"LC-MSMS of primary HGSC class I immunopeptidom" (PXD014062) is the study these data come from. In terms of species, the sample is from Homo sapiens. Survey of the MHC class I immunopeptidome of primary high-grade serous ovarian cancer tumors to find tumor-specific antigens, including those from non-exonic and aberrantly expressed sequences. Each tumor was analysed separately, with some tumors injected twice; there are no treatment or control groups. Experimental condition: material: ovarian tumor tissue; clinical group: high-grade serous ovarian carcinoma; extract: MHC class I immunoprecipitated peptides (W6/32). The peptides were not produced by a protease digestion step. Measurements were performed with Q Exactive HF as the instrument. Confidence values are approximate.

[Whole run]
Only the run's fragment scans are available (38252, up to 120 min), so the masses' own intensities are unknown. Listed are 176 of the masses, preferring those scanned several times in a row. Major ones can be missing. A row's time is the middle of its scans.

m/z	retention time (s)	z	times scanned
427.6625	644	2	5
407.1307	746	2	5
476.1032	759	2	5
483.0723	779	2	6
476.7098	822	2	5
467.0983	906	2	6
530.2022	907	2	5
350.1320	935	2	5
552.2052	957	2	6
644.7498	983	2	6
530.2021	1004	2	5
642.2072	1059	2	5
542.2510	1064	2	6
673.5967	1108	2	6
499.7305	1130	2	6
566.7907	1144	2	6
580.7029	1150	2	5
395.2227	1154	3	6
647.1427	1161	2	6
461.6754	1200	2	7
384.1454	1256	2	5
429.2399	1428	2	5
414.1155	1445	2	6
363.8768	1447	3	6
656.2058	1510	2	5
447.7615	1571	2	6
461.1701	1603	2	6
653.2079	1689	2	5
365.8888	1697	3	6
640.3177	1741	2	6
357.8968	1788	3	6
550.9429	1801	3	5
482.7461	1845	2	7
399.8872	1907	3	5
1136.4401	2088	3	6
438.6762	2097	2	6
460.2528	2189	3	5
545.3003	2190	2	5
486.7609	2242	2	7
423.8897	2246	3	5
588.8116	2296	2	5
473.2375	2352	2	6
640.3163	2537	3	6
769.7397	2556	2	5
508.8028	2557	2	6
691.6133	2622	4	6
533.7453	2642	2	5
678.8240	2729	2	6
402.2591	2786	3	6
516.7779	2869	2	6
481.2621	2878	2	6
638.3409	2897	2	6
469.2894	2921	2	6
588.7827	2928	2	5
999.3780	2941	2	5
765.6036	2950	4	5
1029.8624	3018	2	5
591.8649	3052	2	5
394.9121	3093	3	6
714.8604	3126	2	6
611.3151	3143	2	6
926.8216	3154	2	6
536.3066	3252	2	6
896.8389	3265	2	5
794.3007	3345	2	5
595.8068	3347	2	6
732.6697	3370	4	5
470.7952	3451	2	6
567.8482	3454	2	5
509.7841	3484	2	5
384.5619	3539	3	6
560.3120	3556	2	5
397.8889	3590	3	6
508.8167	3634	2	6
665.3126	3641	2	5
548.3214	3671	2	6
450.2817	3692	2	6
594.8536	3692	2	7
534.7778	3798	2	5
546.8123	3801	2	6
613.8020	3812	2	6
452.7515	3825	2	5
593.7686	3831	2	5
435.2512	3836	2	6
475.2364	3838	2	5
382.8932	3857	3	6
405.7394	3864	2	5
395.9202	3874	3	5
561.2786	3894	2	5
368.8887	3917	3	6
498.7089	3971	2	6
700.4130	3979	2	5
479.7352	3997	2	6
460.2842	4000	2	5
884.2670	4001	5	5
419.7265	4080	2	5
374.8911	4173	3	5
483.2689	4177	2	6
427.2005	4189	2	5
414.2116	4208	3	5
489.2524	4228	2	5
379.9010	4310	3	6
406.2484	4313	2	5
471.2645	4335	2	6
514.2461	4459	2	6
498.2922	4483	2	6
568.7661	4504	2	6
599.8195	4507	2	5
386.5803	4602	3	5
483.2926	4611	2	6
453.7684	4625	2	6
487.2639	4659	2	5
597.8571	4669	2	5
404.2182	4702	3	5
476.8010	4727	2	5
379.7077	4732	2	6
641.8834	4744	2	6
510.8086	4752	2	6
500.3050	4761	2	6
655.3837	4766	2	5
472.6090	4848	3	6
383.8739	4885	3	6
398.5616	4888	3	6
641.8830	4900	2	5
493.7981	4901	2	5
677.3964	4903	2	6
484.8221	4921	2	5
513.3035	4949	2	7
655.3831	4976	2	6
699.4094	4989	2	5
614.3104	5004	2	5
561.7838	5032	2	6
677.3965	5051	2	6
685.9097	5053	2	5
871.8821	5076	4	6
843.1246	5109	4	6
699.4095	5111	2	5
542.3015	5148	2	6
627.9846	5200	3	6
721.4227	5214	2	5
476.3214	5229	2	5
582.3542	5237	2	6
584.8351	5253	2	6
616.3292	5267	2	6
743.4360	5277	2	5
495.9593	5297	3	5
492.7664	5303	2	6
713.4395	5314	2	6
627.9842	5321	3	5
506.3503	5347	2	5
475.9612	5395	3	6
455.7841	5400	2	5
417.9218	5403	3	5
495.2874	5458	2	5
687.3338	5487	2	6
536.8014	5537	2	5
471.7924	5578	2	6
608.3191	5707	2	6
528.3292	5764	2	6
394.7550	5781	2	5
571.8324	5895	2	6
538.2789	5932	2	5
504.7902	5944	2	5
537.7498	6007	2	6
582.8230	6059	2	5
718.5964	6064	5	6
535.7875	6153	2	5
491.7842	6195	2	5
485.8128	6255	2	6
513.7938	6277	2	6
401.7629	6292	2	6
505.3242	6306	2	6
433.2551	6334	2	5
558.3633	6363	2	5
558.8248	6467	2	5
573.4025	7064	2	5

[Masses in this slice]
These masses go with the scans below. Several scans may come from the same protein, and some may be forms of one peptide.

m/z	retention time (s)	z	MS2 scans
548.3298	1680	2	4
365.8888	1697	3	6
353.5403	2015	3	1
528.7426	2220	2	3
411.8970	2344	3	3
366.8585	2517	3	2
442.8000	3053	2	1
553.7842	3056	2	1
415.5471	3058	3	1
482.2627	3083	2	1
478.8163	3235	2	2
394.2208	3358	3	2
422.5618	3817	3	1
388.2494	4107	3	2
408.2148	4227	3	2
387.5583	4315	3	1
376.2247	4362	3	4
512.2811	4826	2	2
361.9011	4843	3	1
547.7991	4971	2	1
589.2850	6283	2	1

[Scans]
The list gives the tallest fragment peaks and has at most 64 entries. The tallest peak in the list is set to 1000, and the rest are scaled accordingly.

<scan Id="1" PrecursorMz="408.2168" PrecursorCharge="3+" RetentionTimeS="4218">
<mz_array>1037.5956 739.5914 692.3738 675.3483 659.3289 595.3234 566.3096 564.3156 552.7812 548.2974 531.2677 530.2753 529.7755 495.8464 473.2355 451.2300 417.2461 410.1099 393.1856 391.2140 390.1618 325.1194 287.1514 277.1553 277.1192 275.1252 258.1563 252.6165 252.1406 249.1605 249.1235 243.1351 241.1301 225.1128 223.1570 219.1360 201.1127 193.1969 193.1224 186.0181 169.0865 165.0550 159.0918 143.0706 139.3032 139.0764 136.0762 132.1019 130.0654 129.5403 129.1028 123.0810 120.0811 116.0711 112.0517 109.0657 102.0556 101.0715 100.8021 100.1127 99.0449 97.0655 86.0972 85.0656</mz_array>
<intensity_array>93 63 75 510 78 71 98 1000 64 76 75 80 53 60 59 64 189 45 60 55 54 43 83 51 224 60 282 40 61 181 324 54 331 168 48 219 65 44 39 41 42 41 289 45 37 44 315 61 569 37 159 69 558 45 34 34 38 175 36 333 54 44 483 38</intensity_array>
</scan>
Assigned peaks: y1 = 132.1019, y3 = 417.2461, y4 = 564.3156, y5 = 692.3738, b2 = 258.1563, b4 = 531.2677, b5 = 659.3289, y2-H2O = 243.1351, y5-NH3 = 675.3483, y8-NH3++ = 552.7812, b2-NH3 = 241.1301, b7-NH3++ = 473.2355, Imm-L/I = 86.0972, Imm-Q = 101.0715, Imm-E = 102.0556, Imm-F = 120.0811, Imm-W = 159.0918
Best candidate: TRWSQFREL
ID confidence: 99%
Runners-up: none close
Protein: Spectrin beta chain, non-erythrocytic 1 (SPTBN1, Q01082)

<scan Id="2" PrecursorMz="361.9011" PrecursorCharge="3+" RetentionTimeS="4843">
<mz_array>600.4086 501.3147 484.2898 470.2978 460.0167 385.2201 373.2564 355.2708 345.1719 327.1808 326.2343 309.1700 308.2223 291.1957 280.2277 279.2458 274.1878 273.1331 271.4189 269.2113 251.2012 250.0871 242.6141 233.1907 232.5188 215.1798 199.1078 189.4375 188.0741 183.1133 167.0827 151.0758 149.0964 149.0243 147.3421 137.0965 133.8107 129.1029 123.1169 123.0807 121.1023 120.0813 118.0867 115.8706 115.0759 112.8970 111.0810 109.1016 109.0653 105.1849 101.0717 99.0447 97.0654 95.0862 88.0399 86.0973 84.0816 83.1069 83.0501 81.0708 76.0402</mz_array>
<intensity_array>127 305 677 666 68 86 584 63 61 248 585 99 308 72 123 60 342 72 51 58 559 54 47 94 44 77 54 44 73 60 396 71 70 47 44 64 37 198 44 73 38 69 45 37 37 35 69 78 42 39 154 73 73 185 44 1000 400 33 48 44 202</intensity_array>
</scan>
Assigned peaks: y1 = 118.0867, y2 = 274.1878, y3 = 373.2564, y4 = 501.3147, b3 = 355.2708, b4 = 470.2978, y4-NH3 = 484.2898, Imm-K-NH3 = 84.0816, Imm-L/I = 86.0973, Imm-D = 88.0399, Imm-Q = 101.0717
Best candidate: KLLDLQVRV
ID confidence: 99%
Runners-up: none close
Protein: Nesprin-3 (SYNE3, Q6ZMZ3)

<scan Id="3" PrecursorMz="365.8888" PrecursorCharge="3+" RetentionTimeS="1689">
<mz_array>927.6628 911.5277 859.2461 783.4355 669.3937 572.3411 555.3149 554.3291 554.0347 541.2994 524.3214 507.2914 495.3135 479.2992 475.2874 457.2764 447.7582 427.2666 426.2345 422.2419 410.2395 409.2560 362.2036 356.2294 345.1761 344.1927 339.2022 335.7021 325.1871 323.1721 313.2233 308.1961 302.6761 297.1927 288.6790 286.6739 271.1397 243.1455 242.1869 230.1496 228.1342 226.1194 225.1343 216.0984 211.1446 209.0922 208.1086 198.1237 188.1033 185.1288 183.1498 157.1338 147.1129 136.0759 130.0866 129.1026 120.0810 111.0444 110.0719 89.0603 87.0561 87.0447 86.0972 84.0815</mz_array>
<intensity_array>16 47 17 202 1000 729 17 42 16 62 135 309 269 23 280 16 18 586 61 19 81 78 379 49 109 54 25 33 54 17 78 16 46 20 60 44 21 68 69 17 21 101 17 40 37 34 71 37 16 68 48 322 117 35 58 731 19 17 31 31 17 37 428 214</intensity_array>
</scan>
Assigned peaks: y1 = 147.1129, y3 = 362.2036, y4 = 475.2874, y5 = 572.3411, y5++ = 286.6739, y6 = 669.3937, y7 = 783.4355, y8 = 911.5277, b2 = 185.1288, b3 = 313.2233, b4 = 427.2666, b5 = 524.3214, y1-H2O = 129.1026, y1-NH3 = 130.0866, y2-H2O = 230.1496, y3-H2O = 344.1927, y3-NH3 = 345.1761, y4-H2O = 457.2764, y5-H2O = 554.3291, y5-NH3 = 555.3149, y8-NH3++ = 447.7582, b4-H2O = 409.2560, b4-NH3 = 410.2395, b5-NH3 = 507.2914, b6-NH3++ = 302.6761, a2 = 157.1338, internal PI-CO = 183.1498, internal NT-CO = 188.1033, internal PI = 211.1446, internal NT = 216.0984, internal IN = 228.1342, internal LK = 242.1869, internal KN = 243.1455, internal PPI = 308.1961, internal PIN = 325.1871, internal LKN = 356.2294, internal NPPI = 422.2419, internal PINT = 426.2345, Imm-K-NH3 = 84.0815, Imm-L/I = 86.0972, Imm-N = 87.0561
Best candidate: ALKNPPINTK
ID confidence: 99%
Runners-up: none close
Protein: Actin-related protein 2/3 complex subunit 5 (ARPC5, O15511)

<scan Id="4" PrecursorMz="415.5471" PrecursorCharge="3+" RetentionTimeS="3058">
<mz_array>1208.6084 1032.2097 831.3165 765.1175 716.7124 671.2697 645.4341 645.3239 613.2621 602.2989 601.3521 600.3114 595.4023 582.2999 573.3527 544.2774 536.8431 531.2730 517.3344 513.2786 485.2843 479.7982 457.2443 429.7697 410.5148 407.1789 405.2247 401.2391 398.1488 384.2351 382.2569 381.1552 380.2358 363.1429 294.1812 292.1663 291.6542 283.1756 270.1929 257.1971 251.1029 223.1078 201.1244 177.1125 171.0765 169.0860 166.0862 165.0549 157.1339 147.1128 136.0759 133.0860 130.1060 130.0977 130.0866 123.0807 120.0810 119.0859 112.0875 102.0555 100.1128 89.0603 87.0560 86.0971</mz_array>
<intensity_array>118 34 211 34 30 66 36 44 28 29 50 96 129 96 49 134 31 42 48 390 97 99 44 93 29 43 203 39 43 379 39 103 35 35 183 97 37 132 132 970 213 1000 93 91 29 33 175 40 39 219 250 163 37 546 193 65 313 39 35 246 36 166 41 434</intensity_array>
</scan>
Assigned peaks: y1 = 166.0862, y2 = 294.1812, y3 = 457.2443, y4 = 544.2774, y5 = 645.3239, b2 = 270.1929, b3 = 384.2351, b4 = 513.2786, b5 = 600.3114, b5-H2O = 582.2999, b5-H2O++ = 291.6542, b9-H2O++ = 531.2730, a4 = 485.2843, Imm-L/I = 86.0971, Imm-N = 87.0560, Imm-E = 102.0555, Imm-R-NH3 = 112.0875, Imm-F = 120.0810, Imm-Y = 136.0759
Best candidate: RLNESTSYKF
ID confidence: 99%
Runners-up: none close
Protein: Fibronectin type-III domain-containing protein 3A (FNDC3A, Q9Y2H6)

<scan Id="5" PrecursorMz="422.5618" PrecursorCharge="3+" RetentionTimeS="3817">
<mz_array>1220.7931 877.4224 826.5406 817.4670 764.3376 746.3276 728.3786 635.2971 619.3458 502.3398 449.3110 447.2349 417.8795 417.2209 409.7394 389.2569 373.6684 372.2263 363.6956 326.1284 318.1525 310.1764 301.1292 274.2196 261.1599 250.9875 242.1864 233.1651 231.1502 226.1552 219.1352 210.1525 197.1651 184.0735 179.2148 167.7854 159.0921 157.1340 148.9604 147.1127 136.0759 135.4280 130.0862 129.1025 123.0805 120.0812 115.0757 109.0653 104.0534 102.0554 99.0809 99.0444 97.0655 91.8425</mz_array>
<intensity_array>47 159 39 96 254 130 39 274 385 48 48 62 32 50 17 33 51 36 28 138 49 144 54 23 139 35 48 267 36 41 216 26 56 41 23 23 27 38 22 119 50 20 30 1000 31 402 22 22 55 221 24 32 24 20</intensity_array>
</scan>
Assigned peaks: y1 = 147.1127, y2 = 310.1764, y3 = 447.2349, y5 = 635.2971, y5++ = 318.1525, y6 = 764.3376, y7 = 877.4224, b2 = 242.1864, b3 = 389.2569, b4 = 502.3398, y1-H2O = 129.1025, y1-NH3 = 130.0862, y6-H2O = 746.3276, y6-H2O++ = 373.6684, b3-NH3 = 372.2263, internal GMH = 326.1284, Imm-E = 102.0554, Imm-M = 104.0534, Imm-F = 120.0812, Imm-Y = 136.0759
Best candidate: KLFLEGMHYK
ID confidence: 99%
Runners-up: none close
Protein: Rab5 GDP/GTP exchange factor (RABGEF1, Q9UJ41)

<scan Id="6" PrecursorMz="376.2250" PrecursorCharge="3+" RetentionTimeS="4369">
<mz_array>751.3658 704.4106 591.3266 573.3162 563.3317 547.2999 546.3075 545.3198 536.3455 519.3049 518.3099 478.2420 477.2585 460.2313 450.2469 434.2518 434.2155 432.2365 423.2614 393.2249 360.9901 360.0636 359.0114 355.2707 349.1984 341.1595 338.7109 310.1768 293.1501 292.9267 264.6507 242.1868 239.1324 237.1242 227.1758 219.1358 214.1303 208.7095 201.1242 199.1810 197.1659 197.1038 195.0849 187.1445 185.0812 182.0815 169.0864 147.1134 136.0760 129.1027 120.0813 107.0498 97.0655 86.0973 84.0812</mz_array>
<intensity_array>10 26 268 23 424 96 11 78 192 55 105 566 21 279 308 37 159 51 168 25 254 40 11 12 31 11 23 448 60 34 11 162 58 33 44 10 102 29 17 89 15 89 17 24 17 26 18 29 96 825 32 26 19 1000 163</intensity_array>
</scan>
Assigned peaks: y1 = 182.0815, y2 = 310.1768, y3 = 423.2614, y4 = 536.3455, b2 = 214.1303, b4 = 478.2420, b5 = 591.3266, b6 = 704.4106, y2-NH3 = 293.1501, b2-NH3 = 197.1038, b4-H2O = 460.2313, b5-H2O = 573.3162, a3 = 349.1984, a4 = 450.2469, a5 = 563.3317, internal IL-CO = 199.1810, internal IL = 227.1758, internal IK = 242.1868, internal LIK = 355.2707, Imm-K-NH3 = 84.0812, Imm-L/I = 86.0973, Imm-Y = 136.0760
Best candidate: GRYTILIKY
ID confidence: 99%
Runners-up: none close
Protein: Filamin-A (FLNA, P21333)

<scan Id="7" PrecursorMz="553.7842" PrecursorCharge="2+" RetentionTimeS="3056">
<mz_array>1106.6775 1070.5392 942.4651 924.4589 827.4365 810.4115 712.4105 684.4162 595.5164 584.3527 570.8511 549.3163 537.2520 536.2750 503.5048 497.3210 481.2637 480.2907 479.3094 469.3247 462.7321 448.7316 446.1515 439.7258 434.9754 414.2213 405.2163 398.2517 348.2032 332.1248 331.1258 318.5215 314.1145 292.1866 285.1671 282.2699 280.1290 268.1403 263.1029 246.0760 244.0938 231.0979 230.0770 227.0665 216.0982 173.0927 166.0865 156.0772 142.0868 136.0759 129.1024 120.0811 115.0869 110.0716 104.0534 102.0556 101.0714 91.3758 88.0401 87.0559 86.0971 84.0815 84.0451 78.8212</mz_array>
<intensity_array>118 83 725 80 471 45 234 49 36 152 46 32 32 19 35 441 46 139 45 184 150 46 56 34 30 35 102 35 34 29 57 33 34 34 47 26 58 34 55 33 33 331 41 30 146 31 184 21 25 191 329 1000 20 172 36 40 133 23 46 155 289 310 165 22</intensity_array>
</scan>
Assigned peaks: y1 = 166.0865, y2 = 280.1290, b2 = 285.1671, b3 = 398.2517, b4 = 497.3210, b5 = 584.3527, b6 = 712.4105, b7 = 827.4365, b7++ = 414.2213, y2-NH3 = 263.1029, b2-NH3 = 268.1403, b4-H2O = 479.3094, b4-NH3 = 480.2907, b7-NH3 = 810.4115, b7-H2O++ = 405.2163, b8-NH3 = 924.4589, b8-NH3++ = 462.7321, a1 = 101.0714, a4 = 469.3247, a6 = 684.4162, internal SQ = 216.0982, internal DN = 230.0770, internal QD = 244.0938, internal SQD = 331.1258, Imm-Q-NH3 = 84.0451, Imm-L/I = 86.0971, Imm-N = 87.0559, Imm-D = 88.0401, Imm-F = 120.0811
Best candidate: QRLVSQDNF
ID confidence: 99%
Runners-up: none close
Protein: Spectrin beta chain, non-erythrocytic 1 (SPTBN1, Q01082) (or a close relative)

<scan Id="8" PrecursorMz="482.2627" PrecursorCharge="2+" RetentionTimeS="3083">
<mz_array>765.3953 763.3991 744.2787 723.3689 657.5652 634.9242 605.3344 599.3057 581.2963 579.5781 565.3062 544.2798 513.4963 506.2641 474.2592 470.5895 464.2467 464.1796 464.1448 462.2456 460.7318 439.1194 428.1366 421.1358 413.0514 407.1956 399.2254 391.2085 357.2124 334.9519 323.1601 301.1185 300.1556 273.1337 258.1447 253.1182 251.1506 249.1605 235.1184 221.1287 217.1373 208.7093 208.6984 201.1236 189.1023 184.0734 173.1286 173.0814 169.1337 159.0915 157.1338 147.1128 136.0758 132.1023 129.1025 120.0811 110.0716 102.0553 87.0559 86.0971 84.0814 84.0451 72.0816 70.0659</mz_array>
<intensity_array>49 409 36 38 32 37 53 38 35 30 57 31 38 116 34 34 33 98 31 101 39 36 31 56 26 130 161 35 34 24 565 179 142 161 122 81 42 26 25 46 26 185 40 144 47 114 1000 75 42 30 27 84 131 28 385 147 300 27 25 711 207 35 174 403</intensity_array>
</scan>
Assigned peaks: y1 = 147.1128, y3 = 407.1956, y4 = 506.2641, y5 = 605.3344, y7 = 763.3991, b2 = 201.1236, y1-H2O = 129.1025, y2-H2O = 258.1447, a2 = 173.1286, internal SAVV = 357.2124, Imm-V = 72.0816, Imm-E-H2O = 84.0451, Imm-K-NH3 = 84.0814, Imm-L/I = 86.0971, Imm-E = 102.0553
Best candidate: SISAVVMEK
ID confidence: 99%
Runners-up: none close
Protein: Bridge-like lipid transfer protein family member 1 (BLTP1, Q2LD37)

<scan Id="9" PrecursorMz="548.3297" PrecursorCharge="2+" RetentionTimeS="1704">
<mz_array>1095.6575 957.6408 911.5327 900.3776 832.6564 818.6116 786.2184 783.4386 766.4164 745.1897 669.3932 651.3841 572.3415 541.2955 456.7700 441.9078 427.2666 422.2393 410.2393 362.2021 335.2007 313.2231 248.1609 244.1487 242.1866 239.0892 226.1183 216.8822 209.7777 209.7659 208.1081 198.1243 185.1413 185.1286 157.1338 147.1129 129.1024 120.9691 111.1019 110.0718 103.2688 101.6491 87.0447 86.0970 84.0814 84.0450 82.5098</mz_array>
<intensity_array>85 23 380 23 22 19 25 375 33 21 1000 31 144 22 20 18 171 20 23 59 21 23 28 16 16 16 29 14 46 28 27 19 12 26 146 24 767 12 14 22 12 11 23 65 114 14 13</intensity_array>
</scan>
Same neutral mass as scan 3, at another charge and at about the same time. Recurring here: that scan's b3, b4, y1, y3, y5, y6, y7 and y8.
Assigned peaks: y1 = 147.1129, y2 = 248.1609, y3 = 362.2021, y5 = 572.3415, y6 = 669.3932, y6++ = 335.2007, y7 = 783.4386, y8 = 911.5327, b2 = 185.1286, b3 = 313.2231, b4 = 427.2666, y1-H2O = 129.1024, y6-H2O = 651.3841, y7-NH3 = 766.4164, b4-NH3 = 410.2393, a2 = 157.1338, parent = 1095.6575, internal LK = 242.1866, internal NPPI = 422.2393, Imm-K-NH3 = 84.0814, Imm-L/I = 86.0970
Best candidate: ALKNPPINTK
ID confidence: 99%
Runners-up: none close
Protein: Actin-related protein 2/3 complex subunit 5 (ARPC5, O15511)

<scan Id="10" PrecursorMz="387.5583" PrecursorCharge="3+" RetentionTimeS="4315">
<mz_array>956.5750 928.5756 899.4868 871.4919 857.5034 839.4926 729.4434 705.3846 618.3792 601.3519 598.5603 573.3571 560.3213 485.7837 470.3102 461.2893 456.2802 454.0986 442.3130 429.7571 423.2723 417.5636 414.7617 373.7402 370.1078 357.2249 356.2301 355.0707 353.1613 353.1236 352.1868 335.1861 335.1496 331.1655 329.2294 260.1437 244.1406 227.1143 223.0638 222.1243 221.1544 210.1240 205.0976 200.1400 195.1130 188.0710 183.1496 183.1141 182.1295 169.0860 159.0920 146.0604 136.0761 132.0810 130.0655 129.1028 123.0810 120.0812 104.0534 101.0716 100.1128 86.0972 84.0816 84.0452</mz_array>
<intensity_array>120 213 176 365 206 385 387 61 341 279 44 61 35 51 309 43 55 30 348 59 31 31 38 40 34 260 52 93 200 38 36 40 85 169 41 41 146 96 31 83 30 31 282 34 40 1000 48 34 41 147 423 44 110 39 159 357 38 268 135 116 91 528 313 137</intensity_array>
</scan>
Assigned peaks: y1 = 205.0976, y4 = 560.3213, b2 = 244.1406, b3 = 357.2249, b4 = 470.3102, b5 = 601.3519, b6 = 729.4434, b7 = 857.5034, b8 = 956.5750, b2-NH3 = 227.1143, b7-H2O = 839.4926, a3 = 329.2294, a4 = 442.3130, a5 = 573.3571, a8 = 928.5756, internal KQV = 356.2301, Imm-Q-NH3 = 84.0452, Imm-K-NH3 = 84.0816, Imm-L/I = 86.0972, Imm-Q = 101.0716, Imm-M = 104.0534, Imm-W = 159.0920
Best candidate: SRLIMKQVW
ID confidence: 99%
Runners-up: none close
Protein: Symplekin (SYMPK, Q92797)

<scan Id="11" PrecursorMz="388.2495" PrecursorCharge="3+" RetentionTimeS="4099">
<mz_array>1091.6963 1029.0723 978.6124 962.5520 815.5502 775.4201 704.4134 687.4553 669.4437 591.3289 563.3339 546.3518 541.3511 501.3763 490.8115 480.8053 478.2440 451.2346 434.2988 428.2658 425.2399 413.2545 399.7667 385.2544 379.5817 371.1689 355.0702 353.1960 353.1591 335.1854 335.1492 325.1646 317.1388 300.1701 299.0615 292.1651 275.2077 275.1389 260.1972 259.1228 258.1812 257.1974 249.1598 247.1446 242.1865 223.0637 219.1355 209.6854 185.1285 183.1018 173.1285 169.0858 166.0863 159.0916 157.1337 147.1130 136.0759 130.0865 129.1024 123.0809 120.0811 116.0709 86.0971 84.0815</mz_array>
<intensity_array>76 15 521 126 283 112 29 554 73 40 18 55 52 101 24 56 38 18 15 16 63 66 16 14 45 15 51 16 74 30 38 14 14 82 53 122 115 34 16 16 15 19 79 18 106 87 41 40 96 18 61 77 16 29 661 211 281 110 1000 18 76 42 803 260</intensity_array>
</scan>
Assigned peaks: y1 = 147.1130, y2 = 275.2077, y4 = 501.3763, y5 = 687.4553, y6 = 815.5502, y7 = 978.6124, y8 = 1091.6963, y8++ = 546.3518, b2 = 185.1285, y1-H2O = 129.1024, y1-NH3 = 130.0865, y2-H2O = 257.1974, y2-NH3 = 258.1812, y6-NH3++ = 399.7667, a2 = 157.1337, internal LK = 242.1865, internal YK = 292.1651, internal WL = 300.1701, internal WLL = 413.2545, internal KWL = 428.2658, internal YKW = 478.2440, internal KWLL = 541.3511, internal LYKW = 591.3289, Imm-K-NH3 = 84.0815, Imm-L/I = 86.0971, Imm-Y = 136.0759, Imm-W = 159.0916
Best candidate: ALYKWLLKK
ID confidence: 99%
Runners-up: none close
Protein: Nuclear receptor coactivator 4 (NCOA4, Q13772)

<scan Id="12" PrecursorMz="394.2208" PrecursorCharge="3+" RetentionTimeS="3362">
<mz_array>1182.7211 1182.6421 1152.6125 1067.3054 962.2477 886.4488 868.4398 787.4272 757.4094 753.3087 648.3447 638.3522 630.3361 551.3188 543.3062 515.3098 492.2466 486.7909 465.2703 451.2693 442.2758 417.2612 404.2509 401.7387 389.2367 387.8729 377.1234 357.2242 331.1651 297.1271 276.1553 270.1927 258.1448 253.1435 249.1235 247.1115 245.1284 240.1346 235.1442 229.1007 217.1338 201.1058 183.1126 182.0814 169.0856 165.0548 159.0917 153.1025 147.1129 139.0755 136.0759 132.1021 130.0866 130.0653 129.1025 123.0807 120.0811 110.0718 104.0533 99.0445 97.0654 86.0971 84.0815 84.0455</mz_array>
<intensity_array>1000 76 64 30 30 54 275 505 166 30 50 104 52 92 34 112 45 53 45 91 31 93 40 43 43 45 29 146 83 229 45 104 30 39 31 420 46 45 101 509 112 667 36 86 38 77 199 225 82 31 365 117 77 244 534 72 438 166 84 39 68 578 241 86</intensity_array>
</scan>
Assigned peaks: y1 = 147.1129, y2 = 276.1553, y3 = 404.2509, y4 = 551.3188, y5 = 638.3522, b2 = 270.1927, b3 = 357.2242, b4 = 543.3062, b5 = 630.3361, y1-H2O = 129.1025, y1-NH3 = 130.0866, y2-H2O = 258.1448, a4 = 515.3098, internal SFKE = 492.2466, Imm-E-H2O = 84.0455, Imm-K-NH3 = 84.0815, Imm-L/I = 86.0971, Imm-F = 120.0811, Imm-W = 159.0917
Best candidate: RISWSFKEK
ID confidence: 99%
Runners-up: none close
Protein: Ribonuclease P protein subunit p40 (RPP40, O75818)

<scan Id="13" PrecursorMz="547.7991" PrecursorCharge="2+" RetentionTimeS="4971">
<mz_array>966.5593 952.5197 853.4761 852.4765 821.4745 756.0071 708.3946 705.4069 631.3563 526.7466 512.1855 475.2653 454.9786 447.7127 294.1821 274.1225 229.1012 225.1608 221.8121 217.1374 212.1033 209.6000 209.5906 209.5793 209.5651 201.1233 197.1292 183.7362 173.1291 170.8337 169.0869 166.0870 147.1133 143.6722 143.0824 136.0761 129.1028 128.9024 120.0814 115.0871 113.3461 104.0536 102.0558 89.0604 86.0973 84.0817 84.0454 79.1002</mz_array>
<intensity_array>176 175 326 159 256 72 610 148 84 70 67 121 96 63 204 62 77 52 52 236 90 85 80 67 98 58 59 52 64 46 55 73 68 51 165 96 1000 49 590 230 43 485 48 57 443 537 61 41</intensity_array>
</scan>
Assigned peaks: y1 = 147.1133, y2 = 294.1821, y6 = 708.3946, y7 = 821.4745, y8 = 952.5197, b2 = 143.0824, b3 = 274.1225, y1-H2O = 129.1028, a2 = 115.0871, internal TV-CO = 173.1291, internal TV = 201.1233, Imm-K-NH3 = 84.0817, Imm-L/I = 86.0973, Imm-M = 104.0536, Imm-F = 120.0814
Best candidate: AAMLDTVVFK
ID confidence: 99%
Runners-up: none close
Protein: 26S proteasome non-ATPase regulatory subunit 14 (PSMD14, O00487)

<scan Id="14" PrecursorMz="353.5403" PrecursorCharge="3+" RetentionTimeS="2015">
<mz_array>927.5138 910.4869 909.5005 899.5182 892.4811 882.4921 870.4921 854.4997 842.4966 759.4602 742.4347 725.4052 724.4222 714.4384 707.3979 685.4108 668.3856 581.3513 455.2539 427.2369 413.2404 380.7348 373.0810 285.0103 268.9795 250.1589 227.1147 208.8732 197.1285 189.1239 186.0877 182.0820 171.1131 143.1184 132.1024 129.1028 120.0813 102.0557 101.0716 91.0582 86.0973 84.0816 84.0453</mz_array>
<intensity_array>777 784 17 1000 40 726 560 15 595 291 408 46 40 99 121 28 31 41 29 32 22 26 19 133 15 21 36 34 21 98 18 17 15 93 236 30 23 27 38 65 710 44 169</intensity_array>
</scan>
Assigned peaks: y1 = 132.1024, y2 = 189.1239, b4++ = 250.1589, b6 = 685.4108, b7 = 742.4347, b8 = 870.4921, b9 = 927.5138, y2-H2O = 171.1131, b2-NH3 = 227.1147, b5-NH3 = 581.3513, b6-NH3 = 668.3856, b7-H2O = 724.4222, b7-NH3 = 725.4052, b8-NH3++ = 427.2369, b9-H2O = 909.5005, b9-NH3 = 910.4869, b9-H2O++ = 455.2539, a7 = 714.4384, a8 = 842.4966, a9 = 899.5182, internal GQ = 186.0877, Imm-Q-NH3 = 84.0453, Imm-L/I = 86.0973, Imm-Q = 101.0716
Best candidate: SRVRVSGQGL
ID confidence: 99%
Runners-up: none close
Protein: Filamin-A (FLNA, P21333)

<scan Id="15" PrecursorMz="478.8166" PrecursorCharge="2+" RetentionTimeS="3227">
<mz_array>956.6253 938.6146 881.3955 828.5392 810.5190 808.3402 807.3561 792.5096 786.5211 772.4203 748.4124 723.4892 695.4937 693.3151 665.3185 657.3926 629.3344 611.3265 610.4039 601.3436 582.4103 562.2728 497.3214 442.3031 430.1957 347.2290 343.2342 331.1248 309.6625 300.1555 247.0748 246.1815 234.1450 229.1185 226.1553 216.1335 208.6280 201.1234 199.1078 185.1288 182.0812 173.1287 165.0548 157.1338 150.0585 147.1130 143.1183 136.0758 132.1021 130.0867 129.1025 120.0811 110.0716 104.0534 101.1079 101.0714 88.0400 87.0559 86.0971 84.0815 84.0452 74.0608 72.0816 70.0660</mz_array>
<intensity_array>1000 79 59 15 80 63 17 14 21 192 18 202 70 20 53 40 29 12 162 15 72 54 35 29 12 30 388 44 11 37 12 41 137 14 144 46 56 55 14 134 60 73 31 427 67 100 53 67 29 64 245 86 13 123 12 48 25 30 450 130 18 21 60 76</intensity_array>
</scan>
Assigned peaks: y1 = 147.1130, y2 = 234.1450, y3 = 347.2290, y7 = 786.5211, b5 = 497.3214, b6 = 610.4039, b7 = 723.4892, b8 = 810.5190, y1-H2O = 129.1025, y1-NH3 = 130.0867, y2-H2O = 216.1335, y4-H2O = 442.3031, b8-H2O = 792.5096, a2 = 143.1183, a6 = 582.4103, a7 = 695.4937, parent = 956.6253, Imm-V = 72.0816, Imm-K-NH3 = 84.0815, Imm-L/I = 86.0971, Imm-K = 101.1079
Best candidate: GLARVILSK
ID confidence: 90%
Runners-up: VRLQLLSK [5%]
The fragments do not clearly separate these candidates.
Protein: Rapamycin-insensitive companion of mTOR (RICTOR, Q6R327)

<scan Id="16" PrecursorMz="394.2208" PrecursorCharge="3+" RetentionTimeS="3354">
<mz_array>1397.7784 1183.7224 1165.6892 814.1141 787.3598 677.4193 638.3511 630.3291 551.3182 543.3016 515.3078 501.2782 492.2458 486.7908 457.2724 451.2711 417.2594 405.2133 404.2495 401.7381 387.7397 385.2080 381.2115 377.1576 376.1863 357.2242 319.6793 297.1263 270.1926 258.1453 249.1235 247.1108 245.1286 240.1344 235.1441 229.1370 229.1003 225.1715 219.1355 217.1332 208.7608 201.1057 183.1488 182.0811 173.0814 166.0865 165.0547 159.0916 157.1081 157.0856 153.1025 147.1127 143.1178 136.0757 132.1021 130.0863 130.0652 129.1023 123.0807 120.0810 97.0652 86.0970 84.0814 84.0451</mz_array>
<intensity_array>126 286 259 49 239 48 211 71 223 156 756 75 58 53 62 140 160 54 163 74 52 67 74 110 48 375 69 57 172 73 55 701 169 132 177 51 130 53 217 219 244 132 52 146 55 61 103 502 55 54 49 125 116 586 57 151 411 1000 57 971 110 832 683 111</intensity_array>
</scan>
The same precursor as scan 12 and at about the same time. Recurring here: scan 12's b2, b3, b4, b5, y1, y3, y4 and y5.
Assigned peaks: y1 = 147.1127, y3 = 404.2495, y4 = 551.3182, y5 = 638.3511, y5++ = 319.6793, b2 = 270.1926, b3 = 357.2242, b4 = 543.3016, b5 = 630.3291, y1-H2O = 129.1023, y1-NH3 = 130.0863, y2-H2O = 258.1453, a4 = 515.3078, internal FKE = 405.2133, internal SFKE = 492.2458, Imm-E-H2O = 84.0451, Imm-K-NH3 = 84.0814, Imm-L/I = 86.0970, Imm-F = 120.0810, Imm-W = 159.0916
Best candidate: RISWSFKEK
ID confidence: 99%
Runners-up: none close
Protein: Ribonuclease P protein subunit p40 (RPP40, O75818)

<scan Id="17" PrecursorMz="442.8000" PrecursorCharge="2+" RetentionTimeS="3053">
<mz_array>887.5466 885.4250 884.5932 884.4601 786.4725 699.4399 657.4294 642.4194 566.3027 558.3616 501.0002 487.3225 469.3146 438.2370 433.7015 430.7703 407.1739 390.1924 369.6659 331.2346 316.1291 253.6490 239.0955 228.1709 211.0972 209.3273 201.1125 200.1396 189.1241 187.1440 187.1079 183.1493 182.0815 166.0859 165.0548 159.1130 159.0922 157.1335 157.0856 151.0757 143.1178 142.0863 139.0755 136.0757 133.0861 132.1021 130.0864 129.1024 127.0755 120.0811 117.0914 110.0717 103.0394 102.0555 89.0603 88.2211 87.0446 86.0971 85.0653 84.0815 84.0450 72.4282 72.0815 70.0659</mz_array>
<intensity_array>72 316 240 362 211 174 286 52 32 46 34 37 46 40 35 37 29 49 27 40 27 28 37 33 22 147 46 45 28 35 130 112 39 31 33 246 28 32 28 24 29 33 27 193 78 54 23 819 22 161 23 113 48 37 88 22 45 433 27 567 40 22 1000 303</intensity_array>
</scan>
Assigned peaks: y1 = 132.1021, y2 = 189.1241, y5 = 487.3225, y6 = 558.3616, y7 = 657.4294, b2 = 228.1709, parent = 884.5932, Imm-V = 72.0815, Imm-K-NH3 = 84.0815, Imm-L/I = 86.0971
Best candidate: KVVAKGLGL
ID confidence: 99%
Runners-up: none close
Protein: Filamin-A (FLNA, P21333)

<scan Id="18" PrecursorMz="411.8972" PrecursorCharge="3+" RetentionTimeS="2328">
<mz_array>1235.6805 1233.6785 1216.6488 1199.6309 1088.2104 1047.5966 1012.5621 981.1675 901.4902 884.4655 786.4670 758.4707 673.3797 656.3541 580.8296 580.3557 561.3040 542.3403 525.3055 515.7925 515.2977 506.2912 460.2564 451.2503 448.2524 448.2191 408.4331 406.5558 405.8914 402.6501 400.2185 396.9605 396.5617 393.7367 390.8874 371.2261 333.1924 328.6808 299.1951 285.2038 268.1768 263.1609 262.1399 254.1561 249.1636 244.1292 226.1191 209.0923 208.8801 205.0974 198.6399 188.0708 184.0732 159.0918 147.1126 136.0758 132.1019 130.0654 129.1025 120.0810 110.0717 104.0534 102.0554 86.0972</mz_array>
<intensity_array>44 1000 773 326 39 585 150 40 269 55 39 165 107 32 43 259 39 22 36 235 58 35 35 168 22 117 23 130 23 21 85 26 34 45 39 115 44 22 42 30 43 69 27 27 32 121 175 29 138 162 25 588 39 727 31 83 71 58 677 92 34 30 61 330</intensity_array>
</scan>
Assigned peaks: y1 = 205.0974, y2 = 333.1924, y3 = 448.2191, y4 = 561.3040, b2 = 285.2038, b4 = 542.3403, b5 = 673.3797, b6 = 786.4670, b6++ = 393.7367, b7 = 901.4902, b7++ = 451.2503, b8++ = 515.2977, b2-NH3 = 268.1768, b3-NH3++ = 198.6399, b4-NH3++ = 263.1609, b5-NH3 = 656.3541, b5-NH3++ = 328.6808, b7-NH3 = 884.4655, b8-NH3 = 1012.5621, b8-H2O++ = 506.2912, a6 = 758.4707, parent-H2O+++ = 405.8914, parent = 1233.6785, Imm-L/I = 86.0972, Imm-E = 102.0554, Imm-M = 104.0534, Imm-W = 159.0918
Best candidate: KRKEMIDKW
ID confidence: 99%
Runners-up: none close
Protein: Spectrin beta chain, non-erythrocytic 1 (SPTBN1, Q01082)

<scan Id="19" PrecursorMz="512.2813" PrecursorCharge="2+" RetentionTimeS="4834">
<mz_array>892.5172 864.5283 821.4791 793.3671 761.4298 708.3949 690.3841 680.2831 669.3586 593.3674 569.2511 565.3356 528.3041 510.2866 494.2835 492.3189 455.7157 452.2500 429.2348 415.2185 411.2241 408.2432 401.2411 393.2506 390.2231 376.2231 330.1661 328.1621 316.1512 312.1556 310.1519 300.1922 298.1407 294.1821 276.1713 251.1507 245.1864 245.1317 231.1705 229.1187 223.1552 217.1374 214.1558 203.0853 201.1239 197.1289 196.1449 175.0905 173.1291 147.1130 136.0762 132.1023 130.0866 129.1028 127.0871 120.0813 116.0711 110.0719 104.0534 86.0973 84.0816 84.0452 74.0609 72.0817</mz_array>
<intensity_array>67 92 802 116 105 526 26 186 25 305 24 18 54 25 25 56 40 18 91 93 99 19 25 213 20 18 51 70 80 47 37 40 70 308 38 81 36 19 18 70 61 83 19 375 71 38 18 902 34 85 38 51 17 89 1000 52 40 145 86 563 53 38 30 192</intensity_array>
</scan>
Relative to scan 13, the neutral mass is about 71.04 Da lighter. The peaks in common include scan 13's y1, y2, y6 and y7. Shifted by that mass: scan 13's b3 to 203.0853 (b2 here).
Assigned peaks: y1 = 147.1130, y2 = 294.1821, y3 = 393.2506, y4 = 492.3189, y5 = 593.3674, y6 = 708.3949, y7 = 821.4791, b2 = 203.0853, y1-H2O = 129.1028, y1-NH3 = 130.0866, y2-H2O = 276.1713, y3-NH3 = 376.2231, y6-H2O = 690.3841, a2 = 175.0905, internal TV-CO = 173.1291, internal TV = 201.1239, internal ML-CO = 217.1374, internal LD = 229.1187, internal ML = 245.1317, internal DTV-H2O = 298.1407, internal TVV = 300.1922, internal LDT-H2O = 312.1556, internal DTV = 316.1512, internal LDT = 330.1661, internal DTVV = 415.2185, internal LDTV = 429.2348, Imm-V = 72.0817, Imm-T = 74.0609, Imm-K-NH3 = 84.0816, Imm-L/I = 86.0973, Imm-M = 104.0534, Imm-F = 120.0813
Best candidate: AMLDTVVFK
ID confidence: 99%
Runners-up: none close
Protein: 26S proteasome non-ATPase regulatory subunit 14 (PSMD14, O00487)

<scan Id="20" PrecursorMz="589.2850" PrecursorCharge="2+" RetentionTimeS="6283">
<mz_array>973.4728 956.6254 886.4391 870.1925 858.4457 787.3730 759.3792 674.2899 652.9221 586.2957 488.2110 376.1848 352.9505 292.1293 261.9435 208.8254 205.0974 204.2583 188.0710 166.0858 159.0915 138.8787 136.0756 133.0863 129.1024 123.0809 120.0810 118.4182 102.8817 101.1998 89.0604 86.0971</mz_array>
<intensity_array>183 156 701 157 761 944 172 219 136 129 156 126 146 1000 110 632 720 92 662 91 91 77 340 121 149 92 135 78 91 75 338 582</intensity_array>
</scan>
Assigned peaks: y1 = 205.0974, y2 = 292.1293, b4 = 488.2110, b5 = 674.2899, b6 = 787.3730, b7 = 886.4391, b8 = 973.4728, a6 = 759.3792, a7 = 858.4457, Imm-L/I = 86.0971, Imm-W = 159.0915
Best candidate: TRDDWLVSW
ID confidence: 99%
Runners-up: none close
Protein: DNA-dependent protein kinase catalytic subunit (PRKDC, P78527)

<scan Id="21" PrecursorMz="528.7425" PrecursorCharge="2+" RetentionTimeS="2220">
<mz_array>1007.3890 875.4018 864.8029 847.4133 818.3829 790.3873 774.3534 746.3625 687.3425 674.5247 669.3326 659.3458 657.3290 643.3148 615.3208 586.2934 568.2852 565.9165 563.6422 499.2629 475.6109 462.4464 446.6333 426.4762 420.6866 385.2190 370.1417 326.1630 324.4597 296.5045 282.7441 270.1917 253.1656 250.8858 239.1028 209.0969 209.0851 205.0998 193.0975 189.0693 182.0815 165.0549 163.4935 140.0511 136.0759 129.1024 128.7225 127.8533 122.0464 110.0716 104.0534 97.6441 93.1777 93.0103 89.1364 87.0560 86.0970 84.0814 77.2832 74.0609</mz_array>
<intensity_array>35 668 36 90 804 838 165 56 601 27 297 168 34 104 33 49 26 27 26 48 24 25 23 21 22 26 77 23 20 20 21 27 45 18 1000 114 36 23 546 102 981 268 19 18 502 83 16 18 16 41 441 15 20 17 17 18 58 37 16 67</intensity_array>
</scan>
Assigned peaks: y1 = 182.0815, y2 = 239.1028, y3 = 370.1417, b2 = 270.1917, b3 = 385.2190, b4 = 499.2629, b5 = 586.2934, b6 = 687.3425, b7 = 818.3829, b8 = 875.4018, b2-NH3 = 253.1656, b5-H2O = 568.2852, b6-H2O = 669.3326, a6 = 659.3458, a7 = 790.3873, a8 = 847.4133, internal MG = 189.0693, Imm-T = 74.0609, Imm-L/I = 86.0970, Imm-N = 87.0560, Imm-M = 104.0534, Imm-Y = 136.0759
Best candidate: LRDNSTMGY
ID confidence: 99%
Runners-up: none close
Protein: Heat shock protein HSP 90-beta (HSP90AB1, P08238) (or a close relative)

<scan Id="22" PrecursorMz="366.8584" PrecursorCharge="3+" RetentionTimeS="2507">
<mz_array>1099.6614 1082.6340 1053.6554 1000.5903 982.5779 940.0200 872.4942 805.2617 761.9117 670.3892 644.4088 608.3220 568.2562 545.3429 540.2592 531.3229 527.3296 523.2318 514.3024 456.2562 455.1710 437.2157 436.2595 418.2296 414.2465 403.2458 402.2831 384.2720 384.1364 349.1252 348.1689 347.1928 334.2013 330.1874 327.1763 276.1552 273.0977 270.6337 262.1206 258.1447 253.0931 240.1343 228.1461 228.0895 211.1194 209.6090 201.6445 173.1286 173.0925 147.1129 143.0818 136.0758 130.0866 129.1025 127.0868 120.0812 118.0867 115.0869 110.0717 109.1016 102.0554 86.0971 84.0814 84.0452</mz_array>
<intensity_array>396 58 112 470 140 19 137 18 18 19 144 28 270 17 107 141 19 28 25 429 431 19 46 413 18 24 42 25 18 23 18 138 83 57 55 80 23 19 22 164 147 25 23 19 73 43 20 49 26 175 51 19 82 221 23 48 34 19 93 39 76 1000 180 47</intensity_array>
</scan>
Assigned peaks: y1 = 147.1129, y2 = 276.1552, y3 = 347.1928, y4 = 418.2296, b4 = 455.1710, b4++ = 228.0895, b5 = 568.2562, y1-H2O = 129.1025, y1-NH3 = 130.0866, y2-H2O = 258.1447, a5 = 540.2592, internal AA-CO = 115.0869, internal AA = 143.0818, internal HD = 253.0931, internal MHD = 384.1364, Imm-E-H2O = 84.0452, Imm-K-NH3 = 84.0814, Imm-L/I = 86.0971, Imm-E = 102.0554, Imm-H = 110.0717
Best candidate: AMHDIIAAEK
ID confidence: 99%
Runners-up: none close
Protein: DNA-dependent protein kinase catalytic subunit (PRKDC, P78527)
Likely co-fragmented peptide: ARLDLERKV [z=3] - y1 = 118.0867, b2 = 228.1461, y3 = 402.2831, b4 = 456.2562, y4 = 531.3229, y5 = 644.4088, b8 = 982.5779

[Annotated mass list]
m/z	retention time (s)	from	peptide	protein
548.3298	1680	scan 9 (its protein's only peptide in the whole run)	ALKNPPINTK	ARPC5 (rests on one peptide)
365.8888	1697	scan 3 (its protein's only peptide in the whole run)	ALKNPPINTK	ARPC5 (rests on one peptide)
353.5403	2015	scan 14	SRVRVSGQGL	FLNA
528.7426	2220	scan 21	LRDNSTMGY	HSP90AB1 (or a close relative)
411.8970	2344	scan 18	KRKEMIDKW	SPTBN1
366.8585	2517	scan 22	AMHDIIAAEK	PRKDC
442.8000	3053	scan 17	KVVAKGLGL	FLNA
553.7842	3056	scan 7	QRLVSQDNF	SPTBN1 (or a close relative)
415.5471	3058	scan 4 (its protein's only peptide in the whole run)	RLNESTSYKF	FNDC3A (rests on one peptide)
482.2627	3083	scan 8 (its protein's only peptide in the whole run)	SISAVVMEK	BLTP1 (rests on one peptide)
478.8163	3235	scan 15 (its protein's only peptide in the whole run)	GLARVILSK	RICTOR (rests on one peptide)
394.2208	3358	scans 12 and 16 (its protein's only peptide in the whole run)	RISWSFKEK	RPP40 (rests on one peptide)
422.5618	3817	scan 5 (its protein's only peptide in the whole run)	KLFLEGMHYK	RABGEF1 (rests on one peptide)
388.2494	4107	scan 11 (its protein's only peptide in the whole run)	ALYKWLLKK	NCOA4 (rests on one peptide)
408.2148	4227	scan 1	TRWSQFREL	SPTBN1
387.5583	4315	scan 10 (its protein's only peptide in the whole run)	SRLIMKQVW	SYMPK (rests on one peptide)
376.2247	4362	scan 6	GRYTILIKY	FLNA
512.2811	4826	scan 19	AMLDTVVFK	PSMD14
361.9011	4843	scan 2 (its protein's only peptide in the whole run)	KLLDLQVRV	SYNE3 (rests on one peptide)
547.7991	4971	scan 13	AAMLDTVVFK	PSMD14
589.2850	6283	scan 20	TRDDWLVSW	PRKDC

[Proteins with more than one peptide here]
- Scans 1, 7 and 18: 3 peptides of Spectrin beta chain, non-erythrocytic 1 (SPTBN1, Q01082). These scans cover residues 442-450, 935-943 and 1998-2006 of its 2364 residues. 1 of the peptides could also come from a close relative.
- Scans 6, 14 and 17: 3 peptides of Filamin-A (FLNA, P21333). These scans cover residues 1614-1622, 2048-2057 and 2559-2567 of its 2647 residues.
- Scans 13 and 19: 2 peptides of 26S proteasome non-ATPase regulatory subunit 14 (PSMD14, O00487). These scans cover residues 301-310 of its 310 residues.
- Scans 20 and 22: 2 peptides of DNA-dependent protein kinase catalytic subunit (PRKDC, P78527). These scans cover residues 1302-1311 and 3268-3276 of its 4128 residues.